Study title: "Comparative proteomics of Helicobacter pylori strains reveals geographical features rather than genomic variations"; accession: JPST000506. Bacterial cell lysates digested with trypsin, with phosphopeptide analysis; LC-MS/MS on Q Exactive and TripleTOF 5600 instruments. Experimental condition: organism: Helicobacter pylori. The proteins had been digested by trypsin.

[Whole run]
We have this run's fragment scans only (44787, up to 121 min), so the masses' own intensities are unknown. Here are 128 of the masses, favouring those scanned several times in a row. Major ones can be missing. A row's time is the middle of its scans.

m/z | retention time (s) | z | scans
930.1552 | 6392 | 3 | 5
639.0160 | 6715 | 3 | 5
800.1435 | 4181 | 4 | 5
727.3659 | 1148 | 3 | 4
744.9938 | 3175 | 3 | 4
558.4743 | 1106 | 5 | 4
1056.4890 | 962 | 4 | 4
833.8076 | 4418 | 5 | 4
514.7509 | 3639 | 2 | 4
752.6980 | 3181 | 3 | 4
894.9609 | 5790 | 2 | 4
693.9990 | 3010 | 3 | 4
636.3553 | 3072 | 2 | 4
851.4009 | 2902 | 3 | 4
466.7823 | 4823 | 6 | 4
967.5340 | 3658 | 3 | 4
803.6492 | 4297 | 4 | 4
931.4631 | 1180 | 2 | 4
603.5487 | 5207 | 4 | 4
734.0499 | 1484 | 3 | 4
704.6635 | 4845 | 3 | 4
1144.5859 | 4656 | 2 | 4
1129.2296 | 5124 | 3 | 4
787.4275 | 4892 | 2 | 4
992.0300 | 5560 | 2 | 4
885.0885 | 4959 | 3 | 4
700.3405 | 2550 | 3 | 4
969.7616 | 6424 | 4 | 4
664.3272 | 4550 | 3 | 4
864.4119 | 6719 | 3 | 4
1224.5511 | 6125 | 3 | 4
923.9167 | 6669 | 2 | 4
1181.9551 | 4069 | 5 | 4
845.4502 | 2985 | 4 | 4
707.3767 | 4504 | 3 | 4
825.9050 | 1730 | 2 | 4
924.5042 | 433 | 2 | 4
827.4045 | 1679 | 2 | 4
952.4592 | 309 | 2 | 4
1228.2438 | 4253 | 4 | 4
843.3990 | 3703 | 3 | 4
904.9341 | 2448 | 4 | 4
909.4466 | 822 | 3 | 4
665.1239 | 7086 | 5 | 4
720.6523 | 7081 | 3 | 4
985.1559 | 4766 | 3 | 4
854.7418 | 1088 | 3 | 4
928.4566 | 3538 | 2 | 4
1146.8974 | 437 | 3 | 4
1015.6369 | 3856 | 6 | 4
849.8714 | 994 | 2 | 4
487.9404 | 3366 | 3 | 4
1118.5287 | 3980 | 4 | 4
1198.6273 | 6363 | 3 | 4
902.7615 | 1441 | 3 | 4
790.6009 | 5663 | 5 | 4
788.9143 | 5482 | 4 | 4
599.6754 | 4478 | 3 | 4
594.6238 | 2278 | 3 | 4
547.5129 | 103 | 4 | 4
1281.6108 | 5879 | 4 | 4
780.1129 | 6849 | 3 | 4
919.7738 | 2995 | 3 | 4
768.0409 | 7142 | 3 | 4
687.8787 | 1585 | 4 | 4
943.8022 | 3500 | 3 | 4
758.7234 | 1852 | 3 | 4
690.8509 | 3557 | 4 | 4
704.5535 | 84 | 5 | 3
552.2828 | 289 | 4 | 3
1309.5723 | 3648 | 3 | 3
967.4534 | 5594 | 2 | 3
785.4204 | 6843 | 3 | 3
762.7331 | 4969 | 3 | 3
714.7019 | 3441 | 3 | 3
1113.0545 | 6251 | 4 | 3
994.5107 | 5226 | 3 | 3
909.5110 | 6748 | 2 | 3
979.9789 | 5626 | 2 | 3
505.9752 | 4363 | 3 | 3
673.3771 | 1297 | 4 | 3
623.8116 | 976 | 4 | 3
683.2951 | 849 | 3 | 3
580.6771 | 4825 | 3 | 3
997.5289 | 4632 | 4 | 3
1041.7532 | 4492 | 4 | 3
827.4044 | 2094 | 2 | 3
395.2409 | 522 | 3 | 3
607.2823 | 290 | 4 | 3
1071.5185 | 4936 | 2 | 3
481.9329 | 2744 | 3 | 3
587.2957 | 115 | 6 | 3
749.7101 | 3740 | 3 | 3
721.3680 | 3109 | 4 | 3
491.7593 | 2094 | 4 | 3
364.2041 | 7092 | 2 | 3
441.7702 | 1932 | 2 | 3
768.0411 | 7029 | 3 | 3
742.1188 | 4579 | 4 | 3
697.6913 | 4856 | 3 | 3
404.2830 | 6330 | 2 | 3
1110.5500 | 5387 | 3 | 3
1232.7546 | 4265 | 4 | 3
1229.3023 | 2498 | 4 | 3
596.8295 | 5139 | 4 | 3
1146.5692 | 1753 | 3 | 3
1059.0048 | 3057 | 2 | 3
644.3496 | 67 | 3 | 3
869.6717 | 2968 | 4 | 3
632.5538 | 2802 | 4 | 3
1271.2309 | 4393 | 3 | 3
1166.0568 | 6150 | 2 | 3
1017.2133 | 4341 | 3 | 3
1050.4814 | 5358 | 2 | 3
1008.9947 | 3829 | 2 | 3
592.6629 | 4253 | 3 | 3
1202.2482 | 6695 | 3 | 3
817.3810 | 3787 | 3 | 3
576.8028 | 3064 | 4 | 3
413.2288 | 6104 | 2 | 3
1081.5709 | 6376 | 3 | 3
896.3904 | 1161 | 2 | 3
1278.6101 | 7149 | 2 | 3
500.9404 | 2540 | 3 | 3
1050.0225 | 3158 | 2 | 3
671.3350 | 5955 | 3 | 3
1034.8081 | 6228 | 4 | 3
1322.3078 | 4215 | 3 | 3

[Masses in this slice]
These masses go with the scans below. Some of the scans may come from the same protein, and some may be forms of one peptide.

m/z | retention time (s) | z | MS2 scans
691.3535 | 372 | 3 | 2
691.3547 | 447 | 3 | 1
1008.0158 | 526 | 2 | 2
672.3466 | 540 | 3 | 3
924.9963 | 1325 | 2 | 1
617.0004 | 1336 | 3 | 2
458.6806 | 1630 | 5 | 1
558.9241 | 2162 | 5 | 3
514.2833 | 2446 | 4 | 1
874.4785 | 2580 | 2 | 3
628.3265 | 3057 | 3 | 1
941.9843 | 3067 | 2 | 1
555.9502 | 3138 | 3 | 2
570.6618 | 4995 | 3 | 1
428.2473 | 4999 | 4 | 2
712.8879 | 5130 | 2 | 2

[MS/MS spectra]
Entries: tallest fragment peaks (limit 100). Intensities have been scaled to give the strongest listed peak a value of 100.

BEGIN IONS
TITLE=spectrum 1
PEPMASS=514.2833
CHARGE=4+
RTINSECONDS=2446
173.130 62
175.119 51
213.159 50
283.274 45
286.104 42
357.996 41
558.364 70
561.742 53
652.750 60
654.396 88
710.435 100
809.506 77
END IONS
Rank 1: VLC(cam)AVSGGVDSTVVATLLHR
Estimated confidence: low, 60%
Not ruled out: another sequence or form [low, 40%]
Protein: a variant or close relative of GMP synthase [glutamine-hydrolyzing] (guaA, A0AAE7TR21), if the peptide is right
Assigned peaks: y6 at 710.44, y7 at 809.51, y1 at 175.12, b2 at 213.16

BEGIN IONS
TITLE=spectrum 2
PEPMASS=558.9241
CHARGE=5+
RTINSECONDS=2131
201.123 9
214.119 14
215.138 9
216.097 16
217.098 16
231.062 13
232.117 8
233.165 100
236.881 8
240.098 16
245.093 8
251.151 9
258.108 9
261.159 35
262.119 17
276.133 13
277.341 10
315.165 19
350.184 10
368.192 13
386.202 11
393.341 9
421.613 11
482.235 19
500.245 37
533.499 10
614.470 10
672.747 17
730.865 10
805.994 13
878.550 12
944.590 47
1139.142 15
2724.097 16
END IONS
Rank 1: no reliable match

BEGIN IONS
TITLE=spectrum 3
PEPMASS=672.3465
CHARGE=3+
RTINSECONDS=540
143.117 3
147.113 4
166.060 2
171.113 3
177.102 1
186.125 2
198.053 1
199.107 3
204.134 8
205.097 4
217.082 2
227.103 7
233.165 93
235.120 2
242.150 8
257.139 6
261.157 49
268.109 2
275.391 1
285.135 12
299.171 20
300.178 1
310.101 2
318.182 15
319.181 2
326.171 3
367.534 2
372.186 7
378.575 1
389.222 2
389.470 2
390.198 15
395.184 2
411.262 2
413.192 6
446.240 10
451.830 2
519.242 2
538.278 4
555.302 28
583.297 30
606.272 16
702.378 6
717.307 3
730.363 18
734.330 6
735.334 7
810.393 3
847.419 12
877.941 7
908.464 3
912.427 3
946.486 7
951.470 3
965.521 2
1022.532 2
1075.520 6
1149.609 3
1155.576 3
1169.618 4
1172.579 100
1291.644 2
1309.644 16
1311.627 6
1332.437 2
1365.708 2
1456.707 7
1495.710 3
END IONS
Rank 1: IFGLQFHPEVIQSEEGGK
Estimated confidence: high, 99%
Not ruled out: -
Protein: GMP synthase [glutamine-hydrolyzing] (guaA, A0AAE7TR21)
Assigned peaks: y11 at 1172.58, a2 at 233.17, b2 at 261.16, int GLQ at 299.17, y12 at 1309.64, y6 at 606.27, y4 at 390.20, b3 at 318.18, y8 at 847.42, int FH at 285.14, int FGLQ at 446.24, y2 at 204.13, int LQ at 242.15, y9 at 946.49, y4-H2O at 372.19, int PE at 227.10, b15^2 at 877.94, y13 at 1456.71, y7 at 734.33, int FH-CO at 257.14, y10 at 1075.52, int QFH at 413.19, y1 at 147.11, int FG at 205.10, int PEV at 326.17, int GL at 171.11, y17^2 at 951.47, int GL-CO at 143.12, y7-NH3 at 717.31, int PE-CO at 199.11, int LQF at 389.22, int HP at 235.12, y5 at 519.24, b3 13C at 319.18, y2-H2O at 186.13, int SE at 217.08, int GLQ 13C at 300.18, int FG-CO at 177.10

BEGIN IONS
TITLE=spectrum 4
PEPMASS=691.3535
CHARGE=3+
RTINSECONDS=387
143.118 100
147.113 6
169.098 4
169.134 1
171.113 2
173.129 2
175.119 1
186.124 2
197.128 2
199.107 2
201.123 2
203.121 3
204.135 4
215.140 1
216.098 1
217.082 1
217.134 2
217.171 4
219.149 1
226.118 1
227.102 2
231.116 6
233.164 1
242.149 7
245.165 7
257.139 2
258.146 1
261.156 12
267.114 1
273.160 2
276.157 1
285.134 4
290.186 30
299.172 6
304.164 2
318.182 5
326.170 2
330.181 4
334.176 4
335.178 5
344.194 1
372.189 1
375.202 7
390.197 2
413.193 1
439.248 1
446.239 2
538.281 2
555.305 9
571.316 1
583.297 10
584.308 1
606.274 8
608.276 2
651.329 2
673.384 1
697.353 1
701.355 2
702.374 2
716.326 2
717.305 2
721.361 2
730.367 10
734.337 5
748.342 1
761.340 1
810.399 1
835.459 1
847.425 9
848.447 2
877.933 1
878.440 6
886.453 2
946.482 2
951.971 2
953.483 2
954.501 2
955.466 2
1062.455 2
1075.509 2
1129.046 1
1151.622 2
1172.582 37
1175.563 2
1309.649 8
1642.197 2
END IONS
Relative to scan 3, this peptide measures about 57.02 Da heavier. Shared peaks include that scan's y4, y6, y7, y8, y9, y10, y11 and y12. Shifted by that mass: scan 3's b2 to 318.18, b3 to 375.20.
Rank 1: (cam)-IFGLQFHPEVIQSEEGGK
Estimated confidence: fairly high, 90%
Not ruled out: -
Protein: GMP synthase [glutamine-hydrolyzing] (guaA, A0AAE7TR21)
Assigned peaks: a1 at 143.12, y11 at 1172.58, a2 at 290.19, y3 at 261.16, y8 at 847.43, y6 at 606.27, y12 at 1309.65, int LQ at 242.15, b3 at 375.20, y1 at 147.11, int GLQ at 299.17, y7 at 734.34, b2 at 318.18, int FH at 285.13, y2 at 204.14, y4 at 390.20, int PEV at 326.17, int PE at 227.10, y9 at 946.48, b1 at 171.11, int FGLQ at 446.24, int PE-CO at 199.11, y7-NH3 at 717.31, y7-H2O at 716.33, y2-H2O at 186.12, int FH-CO at 257.14, y10 at 1075.51, y16^2 at 877.93, int SE at 217.08, int QS at 216.10, y4-H2O at 372.19, int QFH at 413.19

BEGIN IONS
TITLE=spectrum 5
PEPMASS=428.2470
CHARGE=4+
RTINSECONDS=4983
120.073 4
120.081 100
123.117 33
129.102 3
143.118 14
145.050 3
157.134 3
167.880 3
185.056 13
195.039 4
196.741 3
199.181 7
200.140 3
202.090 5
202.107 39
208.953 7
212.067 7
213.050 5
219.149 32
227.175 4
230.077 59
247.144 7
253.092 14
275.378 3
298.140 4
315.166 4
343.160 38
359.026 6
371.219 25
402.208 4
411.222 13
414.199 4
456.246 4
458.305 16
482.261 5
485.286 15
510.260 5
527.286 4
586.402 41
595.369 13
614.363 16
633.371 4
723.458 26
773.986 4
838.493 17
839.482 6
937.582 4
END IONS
Rank 1: DNLIAVFVDHGLLRK
Estimated confidence: high, 99%
Not ruled out: -
Protein: GMP synthase [glutamine-hydrolyzing] (guaA, A0AAE7TR21)
Assigned peaks: immonium F at 120.08, b2 at 230.08, y5 at 586.40, b3 at 343.16, int VF-CO at 219.15, y6 at 723.46, y7 at 838.49, int DH at 253.09, int LI-CO at 199.18, int VF at 247.14, b2-H2O at 212.07, b5-NH3 at 510.26, b2-NH3 at 213.05, a3 at 315.17, y8 at 937.58, b4 at 456.25, int LI at 227.18, b5 at 527.29, y1-H2O at 129.10, y3-NH3^2 at 200.14

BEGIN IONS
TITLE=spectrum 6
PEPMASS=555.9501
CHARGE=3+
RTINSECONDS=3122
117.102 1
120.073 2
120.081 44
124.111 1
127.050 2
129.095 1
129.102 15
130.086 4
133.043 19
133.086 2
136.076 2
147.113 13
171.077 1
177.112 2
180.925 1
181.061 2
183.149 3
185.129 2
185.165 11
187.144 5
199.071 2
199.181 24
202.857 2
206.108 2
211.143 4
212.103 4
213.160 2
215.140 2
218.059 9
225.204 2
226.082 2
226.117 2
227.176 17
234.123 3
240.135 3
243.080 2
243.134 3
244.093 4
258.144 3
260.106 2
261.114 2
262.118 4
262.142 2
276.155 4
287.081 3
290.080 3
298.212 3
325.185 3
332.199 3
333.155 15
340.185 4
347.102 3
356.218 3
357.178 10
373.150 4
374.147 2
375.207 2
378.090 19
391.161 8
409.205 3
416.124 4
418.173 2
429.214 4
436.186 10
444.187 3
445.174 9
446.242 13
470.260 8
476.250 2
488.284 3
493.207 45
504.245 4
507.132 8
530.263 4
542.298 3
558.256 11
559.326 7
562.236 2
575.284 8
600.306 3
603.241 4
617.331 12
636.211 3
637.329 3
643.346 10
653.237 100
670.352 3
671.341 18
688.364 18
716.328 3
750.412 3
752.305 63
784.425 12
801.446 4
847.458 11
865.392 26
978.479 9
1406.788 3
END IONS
Rank 1: ILENFALLVC(cam)GC(cam)EK
Estimated confidence: high, 99%
Not ruled out: -
Protein: GMP synthase [glutamine-hydrolyzing] (guaA, A0AAE7TR21)
Assigned peaks: y5 at 653.24, y6 at 752.31, y4 at 493.21, immonium F at 120.08, y7 at 865.39, a2 at 199.18, immonium C(cam) at 133.04, int C(cam)GC(cam) at 378.09, b6 at 688.36, b6-NH3 at 671.34, b2 at 227.18, y1-H2O at 129.10, int NFA at 333.16, int NFAL at 446.24, y1 at 147.11, b5 at 617.33, b7-NH3 at 784.43, int LV-CO at 185.17, int LEN at 357.18, y3 at 436.19, int C(cam)G at 218.06, y8 at 978.48, int ENF at 391.16, int C(cam)GC(cam)E at 507.13, b4 at 470.26, b7 at 801.45, y1-NH3 at 130.09, int EN at 244.09, int ENF-H2O at 373.15, int NF at 262.12, int LENF at 504.25, y2 at 276.16, y2-H2O at 258.14, int LE at 243.13, b5-NH3 at 600.31, int NF-CO at 234.12, y5-NH3 at 636.21, b3 at 356.22, b6-H2O at 670.35, int GC(cam)E at 347.10, int FAL at 332.20, int C(cam)E at 290.08, int ALL at 298.21, y3-H2O at 418.17, int VC(cam) at 260.11, int AL at 185.13, int LV at 213.16, int LE-CO at 215.14, int EN-H2O at 226.08, int ENF-H2O 13C at 374.15

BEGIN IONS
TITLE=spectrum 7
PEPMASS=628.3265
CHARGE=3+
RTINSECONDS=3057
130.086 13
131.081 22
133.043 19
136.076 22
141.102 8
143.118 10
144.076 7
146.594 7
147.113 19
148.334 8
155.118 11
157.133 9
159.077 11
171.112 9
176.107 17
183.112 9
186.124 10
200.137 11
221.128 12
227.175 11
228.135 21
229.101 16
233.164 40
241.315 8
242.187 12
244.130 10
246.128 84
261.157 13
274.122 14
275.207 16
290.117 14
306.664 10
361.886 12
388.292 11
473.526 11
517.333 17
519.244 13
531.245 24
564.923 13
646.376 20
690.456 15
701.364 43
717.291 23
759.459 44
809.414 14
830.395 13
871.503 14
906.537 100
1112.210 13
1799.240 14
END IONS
Rank 1: C(cam)LQEADFIFIEELKK
Estimated confidence: high, 99%
Not ruled out: -
Protein: GMP synthase [glutamine-hydrolyzing] (guaA, A0AAE7TR21)
Assigned peaks: y7 at 906.54, a2 at 246.13, y6 at 759.46, int FI-CO at 233.16, b6 at 717.29, y5 at 646.38, y1 at 147.11, a1 at 133.04, y4 at 517.33, y2 at 275.21, b2 at 274.12, y1-NH3 at 130.09, int FIEE at 519.24, int FI at 261.16, int LK at 242.19, y3 at 388.29

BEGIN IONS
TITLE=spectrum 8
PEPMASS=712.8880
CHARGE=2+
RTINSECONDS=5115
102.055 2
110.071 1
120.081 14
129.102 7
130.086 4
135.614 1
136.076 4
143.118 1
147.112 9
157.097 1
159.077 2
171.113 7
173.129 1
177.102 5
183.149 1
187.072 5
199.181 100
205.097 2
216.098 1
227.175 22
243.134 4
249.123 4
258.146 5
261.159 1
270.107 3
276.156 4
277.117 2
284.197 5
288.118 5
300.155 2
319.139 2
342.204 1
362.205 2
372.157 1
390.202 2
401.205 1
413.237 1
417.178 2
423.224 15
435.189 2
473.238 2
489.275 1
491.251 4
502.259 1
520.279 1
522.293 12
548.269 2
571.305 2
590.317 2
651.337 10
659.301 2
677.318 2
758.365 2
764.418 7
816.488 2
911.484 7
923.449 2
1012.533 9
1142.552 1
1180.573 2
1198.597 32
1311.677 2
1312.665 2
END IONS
Rank 1: IIGETFIEVFEK
Estimated confidence: high, 99%
Not ruled out: -
Protein: GMP synthase [glutamine-hydrolyzing] (guaA, A0AAE7TR21)
Assigned peaks: a2 at 199.18, y10 at 1198.60, b2 at 227.18, y3 at 423.22, immonium F at 120.08, y4 at 522.29, y5 at 651.34, y8 at 1012.53, y1 at 147.11, y1-H2O at 129.10, int IG at 171.11, y6 at 764.42, y7 at 911.48, int GET at 288.12, int GE at 187.07, y2-H2O at 258.15, b3 at 284.20, y1-NH3 at 130.09, int TF at 249.12, int IE at 243.13, y2 at 276.16, int ETFI at 491.25, int GET-H2O at 270.11, int TFI at 362.21, int FIE at 390.20, int IGE at 300.16, int GETF at 435.19, y10-H2O at 1180.57, y11 13C at 1312.67, immonium E at 102.06, int FE at 277.12, y11 at 1311.68, int GE-CO at 159.08, int FIEV at 489.28, int IEV at 342.20, int IGET at 401.21, b4 at 413.24, int IG-CO at 143.12, int FI at 261.16

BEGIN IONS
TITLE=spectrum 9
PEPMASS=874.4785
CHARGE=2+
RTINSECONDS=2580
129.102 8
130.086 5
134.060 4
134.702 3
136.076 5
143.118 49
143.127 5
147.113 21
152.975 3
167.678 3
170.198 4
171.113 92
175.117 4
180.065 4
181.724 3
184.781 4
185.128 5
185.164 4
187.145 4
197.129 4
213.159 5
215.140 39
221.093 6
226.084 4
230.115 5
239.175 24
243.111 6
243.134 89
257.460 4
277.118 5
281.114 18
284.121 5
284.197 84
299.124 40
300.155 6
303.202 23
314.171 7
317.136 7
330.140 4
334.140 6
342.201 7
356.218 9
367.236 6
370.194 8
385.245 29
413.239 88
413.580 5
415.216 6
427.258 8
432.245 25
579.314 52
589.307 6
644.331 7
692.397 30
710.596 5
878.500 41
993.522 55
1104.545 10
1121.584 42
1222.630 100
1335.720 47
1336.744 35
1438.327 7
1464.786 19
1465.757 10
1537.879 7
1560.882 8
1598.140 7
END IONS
Rank 1: AVLEITQDSVIFEGVK
Estimated confidence: high, 99%
Not ruled out: -
Protein: GMP synthase [glutamine-hydrolyzing] (guaA, A0AAE7TR21)
Assigned peaks: y11 at 1222.63, b2 at 171.11, int LE at 243.13, b4 at 413.24, b3 at 284.20, y9 at 993.52, y5 at 579.31, a2 at 143.12, y12 at 1335.72, y10 at 1121.58, y8 at 878.50, int IT at 215.14, y12 13C at 1336.74, y6 at 692.40, a4 at 385.25, y4 at 432.25, y3 at 303.20, y1 at 147.11, int LEI at 356.22, y1-H2O at 129.10, int VLE at 342.20, int FEG at 334.14, y4-NH3 at 415.22, int VL at 213.16, int FE at 277.12, y1-NH3 at 130.09, int TQ at 230.12, int IT-CO at 187.15, int VL-CO at 185.16, int IT-H2O at 197.13

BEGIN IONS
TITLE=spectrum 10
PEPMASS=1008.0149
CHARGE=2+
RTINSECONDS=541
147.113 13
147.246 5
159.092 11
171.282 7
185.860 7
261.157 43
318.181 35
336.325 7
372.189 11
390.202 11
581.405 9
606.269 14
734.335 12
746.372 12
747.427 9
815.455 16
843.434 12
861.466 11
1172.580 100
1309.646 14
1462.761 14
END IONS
The same neutral mass as scan 3, in a different charge state and at about the same time. The peaks in common include scan 3's b2, b3, y1, y4, y6, y7, y11 and y12.
Rank 1: IFGLQFHPEVIQSEEGGK
Estimated confidence: fairly high, 90%
Not ruled out: -
Protein: GMP synthase [glutamine-hydrolyzing] (guaA, A0AAE7TR21)
Assigned peaks: y11 at 1172.58, b2 at 261.16, b3 at 318.18, a7 at 815.46, y12 at 1309.65, y6 at 606.27, y1 at 147.11, b7 at 843.43, y7 at 734.34, y4-H2O at 372.19, y4 at 390.20

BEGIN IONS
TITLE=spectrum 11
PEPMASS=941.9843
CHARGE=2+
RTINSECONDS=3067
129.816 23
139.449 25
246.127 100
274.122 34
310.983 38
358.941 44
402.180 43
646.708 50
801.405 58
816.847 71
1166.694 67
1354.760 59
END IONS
Rank 1: C(cam)LQEADFIFIEELKK
Estimated confidence: low, 60%
Not ruled out: another sequence or form [low, 40%]
Protein: GMP synthase [glutamine-hydrolyzing] (guaA, A0AAE7TR21), if the peptide is right
Assigned peaks: a2 at 246.13, y9 at 1166.69, b3 at 402.18, b2 at 274.12

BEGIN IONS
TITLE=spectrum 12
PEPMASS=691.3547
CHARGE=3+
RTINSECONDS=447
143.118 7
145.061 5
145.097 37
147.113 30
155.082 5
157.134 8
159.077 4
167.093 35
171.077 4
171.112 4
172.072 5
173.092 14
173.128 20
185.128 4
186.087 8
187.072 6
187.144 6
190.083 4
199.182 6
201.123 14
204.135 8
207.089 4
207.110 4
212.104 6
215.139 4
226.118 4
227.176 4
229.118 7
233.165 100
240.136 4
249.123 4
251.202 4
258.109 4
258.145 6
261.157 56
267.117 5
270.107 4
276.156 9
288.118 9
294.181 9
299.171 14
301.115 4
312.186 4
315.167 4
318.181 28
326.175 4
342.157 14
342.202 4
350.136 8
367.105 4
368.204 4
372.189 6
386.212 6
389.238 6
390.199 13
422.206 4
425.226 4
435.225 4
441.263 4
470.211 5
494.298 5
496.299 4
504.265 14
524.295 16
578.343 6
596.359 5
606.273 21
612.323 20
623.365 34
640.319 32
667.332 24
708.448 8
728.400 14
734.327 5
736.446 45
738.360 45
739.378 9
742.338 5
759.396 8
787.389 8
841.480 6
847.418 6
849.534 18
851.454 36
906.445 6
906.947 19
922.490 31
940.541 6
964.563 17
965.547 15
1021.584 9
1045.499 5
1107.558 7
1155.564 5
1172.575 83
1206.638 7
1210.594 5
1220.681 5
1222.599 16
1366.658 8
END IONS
Rank 1: IFGLQFH(cam)PEVIQSEEGGK
Estimated confidence: very low, 35%
Not ruled out: (cam)-IFGLQFHPEVIQSEEGGK [very low, 35%]; another sequence or form [very low, 30%]
Protein: GMP synthase [glutamine-hydrolyzing] (guaA, A0AAE7TR21), if the peptide is right
Assigned peaks (top candidate): a2 at 233.17, y11 at 1172.58, b2 at 261.16, y1 at 147.11, b3 at 318.18, y6 at 606.27, int GLQ at 299.17, y4 at 390.20, y12 at 1366.66, y2 at 204.14, b15^2 at 906.45, y4-H2O at 372.19, y8 at 847.42, y11-NH3 at 1155.56, y7 at 734.33, int QFH(cam) at 470.21, int EVI at 342.20, int PEV at 326.18

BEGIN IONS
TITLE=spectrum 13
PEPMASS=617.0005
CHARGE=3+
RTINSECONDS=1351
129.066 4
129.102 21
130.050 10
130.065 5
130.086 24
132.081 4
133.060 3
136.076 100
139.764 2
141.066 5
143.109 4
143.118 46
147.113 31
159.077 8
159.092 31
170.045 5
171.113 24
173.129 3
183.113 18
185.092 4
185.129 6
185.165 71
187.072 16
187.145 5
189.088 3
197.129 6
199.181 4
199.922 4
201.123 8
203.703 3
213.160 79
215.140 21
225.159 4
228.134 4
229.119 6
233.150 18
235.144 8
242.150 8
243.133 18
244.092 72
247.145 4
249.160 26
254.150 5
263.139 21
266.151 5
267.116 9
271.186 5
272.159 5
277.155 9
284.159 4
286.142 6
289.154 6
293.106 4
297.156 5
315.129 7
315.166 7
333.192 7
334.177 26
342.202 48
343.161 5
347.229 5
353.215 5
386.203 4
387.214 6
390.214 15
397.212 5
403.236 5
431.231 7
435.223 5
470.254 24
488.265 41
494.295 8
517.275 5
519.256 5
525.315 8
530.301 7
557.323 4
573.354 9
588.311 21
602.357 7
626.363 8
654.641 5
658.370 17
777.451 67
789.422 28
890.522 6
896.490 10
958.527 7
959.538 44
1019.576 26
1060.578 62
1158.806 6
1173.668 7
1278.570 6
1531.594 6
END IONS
Rank 1: GGEVAVYLTGLYTHQIK
Estimated confidence: high, 99%
Not ruled out: -
Protein: Flagellar secretion chaperone FliS (fliS, A0AAE7DUB1)
Assigned peaks: immonium Y at 136.08, b3 at 244.09, b11 at 1060.58, y8 at 959.54, y1 at 147.11, b8 at 789.42, int AVY at 334.18, y1-NH3 at 130.09, y1-H2O at 129.10, y16^2 at 896.49, y4 at 525.32, y5 at 626.36, a4 at 315.17, y10 at 1173.67, int GEV at 286.14, int LTG-H2O at 254.15, b4 at 343.16, int LTG at 272.16, int YLTG at 435.22
Likely co-fragmented peptide: VLEIPSVFVTK (2+), giving b2 at 213.16, b3 at 342.20, y3 at 347.23, y4 at 494.30, y7 at 777.45, y9 at 1019.58

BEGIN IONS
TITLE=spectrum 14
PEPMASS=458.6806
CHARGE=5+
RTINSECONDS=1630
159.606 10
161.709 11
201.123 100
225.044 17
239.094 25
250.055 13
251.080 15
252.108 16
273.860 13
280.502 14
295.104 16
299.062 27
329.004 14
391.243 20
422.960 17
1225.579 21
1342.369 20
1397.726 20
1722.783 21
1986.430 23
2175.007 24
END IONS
Rank 1: unknown

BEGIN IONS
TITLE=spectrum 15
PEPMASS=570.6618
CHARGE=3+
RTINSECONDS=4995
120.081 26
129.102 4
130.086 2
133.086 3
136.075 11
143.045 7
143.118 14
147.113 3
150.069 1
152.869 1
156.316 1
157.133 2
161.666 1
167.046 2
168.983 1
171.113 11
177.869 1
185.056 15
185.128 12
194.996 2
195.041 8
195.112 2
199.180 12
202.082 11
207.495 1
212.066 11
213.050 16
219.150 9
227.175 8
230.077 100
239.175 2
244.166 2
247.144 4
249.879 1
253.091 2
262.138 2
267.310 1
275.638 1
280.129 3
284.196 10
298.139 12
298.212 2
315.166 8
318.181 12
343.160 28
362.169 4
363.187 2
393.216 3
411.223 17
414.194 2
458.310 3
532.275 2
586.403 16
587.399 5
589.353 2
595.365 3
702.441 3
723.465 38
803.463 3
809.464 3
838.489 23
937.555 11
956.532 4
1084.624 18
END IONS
The same neutral mass as scan 5, at another charge and at about the same time. Recurring here: scan 5's b2, b3, y5, y6 and y7.
Rank 1: DNLIAVFVDHGLLRK
Estimated confidence: high, 99%
Not ruled out: -
Protein: GMP synthase [glutamine-hydrolyzing] (guaA, A0AAE7TR21)
Assigned peaks: b2 at 230.08, y6 at 723.47, b3 at 343.16, immonium F at 120.08, y7 at 838.49, y9 at 1084.62, y5 at 586.40, b2-NH3 at 213.05, int AV-CO at 143.12, int IA at 185.13, int LI-CO at 199.18, int AVF at 318.18, a2 at 202.08, y8 at 937.56, b2-H2O at 212.07, int AV at 171.11, int IAV at 284.20, int VF-CO at 219.15, int LI at 227.18, a3 at 315.17, y5 13C at 587.40, int FVD at 362.17, int VF at 247.14, y1-H2O at 129.10, y1 at 147.11, int IA-CO at 157.13, int LIA at 298.21, int DH at 253.09, y1-NH3 at 130.09

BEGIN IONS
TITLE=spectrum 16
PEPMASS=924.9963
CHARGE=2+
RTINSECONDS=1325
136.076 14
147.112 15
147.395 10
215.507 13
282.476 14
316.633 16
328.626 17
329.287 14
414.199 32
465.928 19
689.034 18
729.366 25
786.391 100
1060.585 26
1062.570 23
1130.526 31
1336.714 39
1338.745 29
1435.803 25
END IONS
Rank 1: GGEVAVYLTGLYTHQIK
Estimated confidence: fairly high, 90%
Not ruled out: -
Protein: Flagellar secretion chaperone FliS (fliS, A0AAE7DUB1)
Assigned peaks: b15-H2O^2 at 786.39, y11 at 1336.71, b5 at 414.20, b11 at 1060.59, y12 at 1435.80, y1 at 147.11, immonium Y at 136.08

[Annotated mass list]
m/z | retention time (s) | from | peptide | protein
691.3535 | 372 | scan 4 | (cam)-IFGLQFHPEVIQSEEGGK | guaA
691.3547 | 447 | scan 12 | IFGLQFH(cam)PEVIQSEEGGK (only a guess) | guaA, if the peptide is right
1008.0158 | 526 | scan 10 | IFGLQFHPEVIQSEEGGK | guaA
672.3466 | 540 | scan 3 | IFGLQFHPEVIQSEEGGK | guaA
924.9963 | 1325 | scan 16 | GGEVAVYLTGLYTHQIK | fliS
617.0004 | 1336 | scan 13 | GGEVAVYLTGLYTHQIK | fliS
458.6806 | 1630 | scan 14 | no label | -
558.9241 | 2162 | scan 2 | no label | -
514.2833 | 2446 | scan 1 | VLC(cam)AVSGGVDSTVVATLLHR (uncertain) | a variant or close relative of guaA, if the peptide is right
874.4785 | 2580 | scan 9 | AVLEITQDSVIFEGVK | guaA
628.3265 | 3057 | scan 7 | C(cam)LQEADFIFIEELKK | guaA
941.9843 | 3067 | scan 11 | C(cam)LQEADFIFIEELKK (uncertain) | guaA, if the peptide is right
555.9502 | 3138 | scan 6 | ILENFALLVC(cam)GC(cam)EK | guaA
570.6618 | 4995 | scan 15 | DNLIAVFVDHGLLRK | guaA
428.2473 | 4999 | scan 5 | DNLIAVFVDHGLLRK | guaA
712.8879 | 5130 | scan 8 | IIGETFIEVFEK | guaA

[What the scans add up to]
- Scans 3, 4, 5, 6, 7, 8, 9, 10 and 15: 6 peptides of GMP synthase [glutamine-hydrolyzing] (guaA, A0AAE7TR21). These scans cover residues 103-118, 157-188, 235-249, 291-302 and 406-420 of its 508 residues. Scans 1, 11 and 12 may belong here too.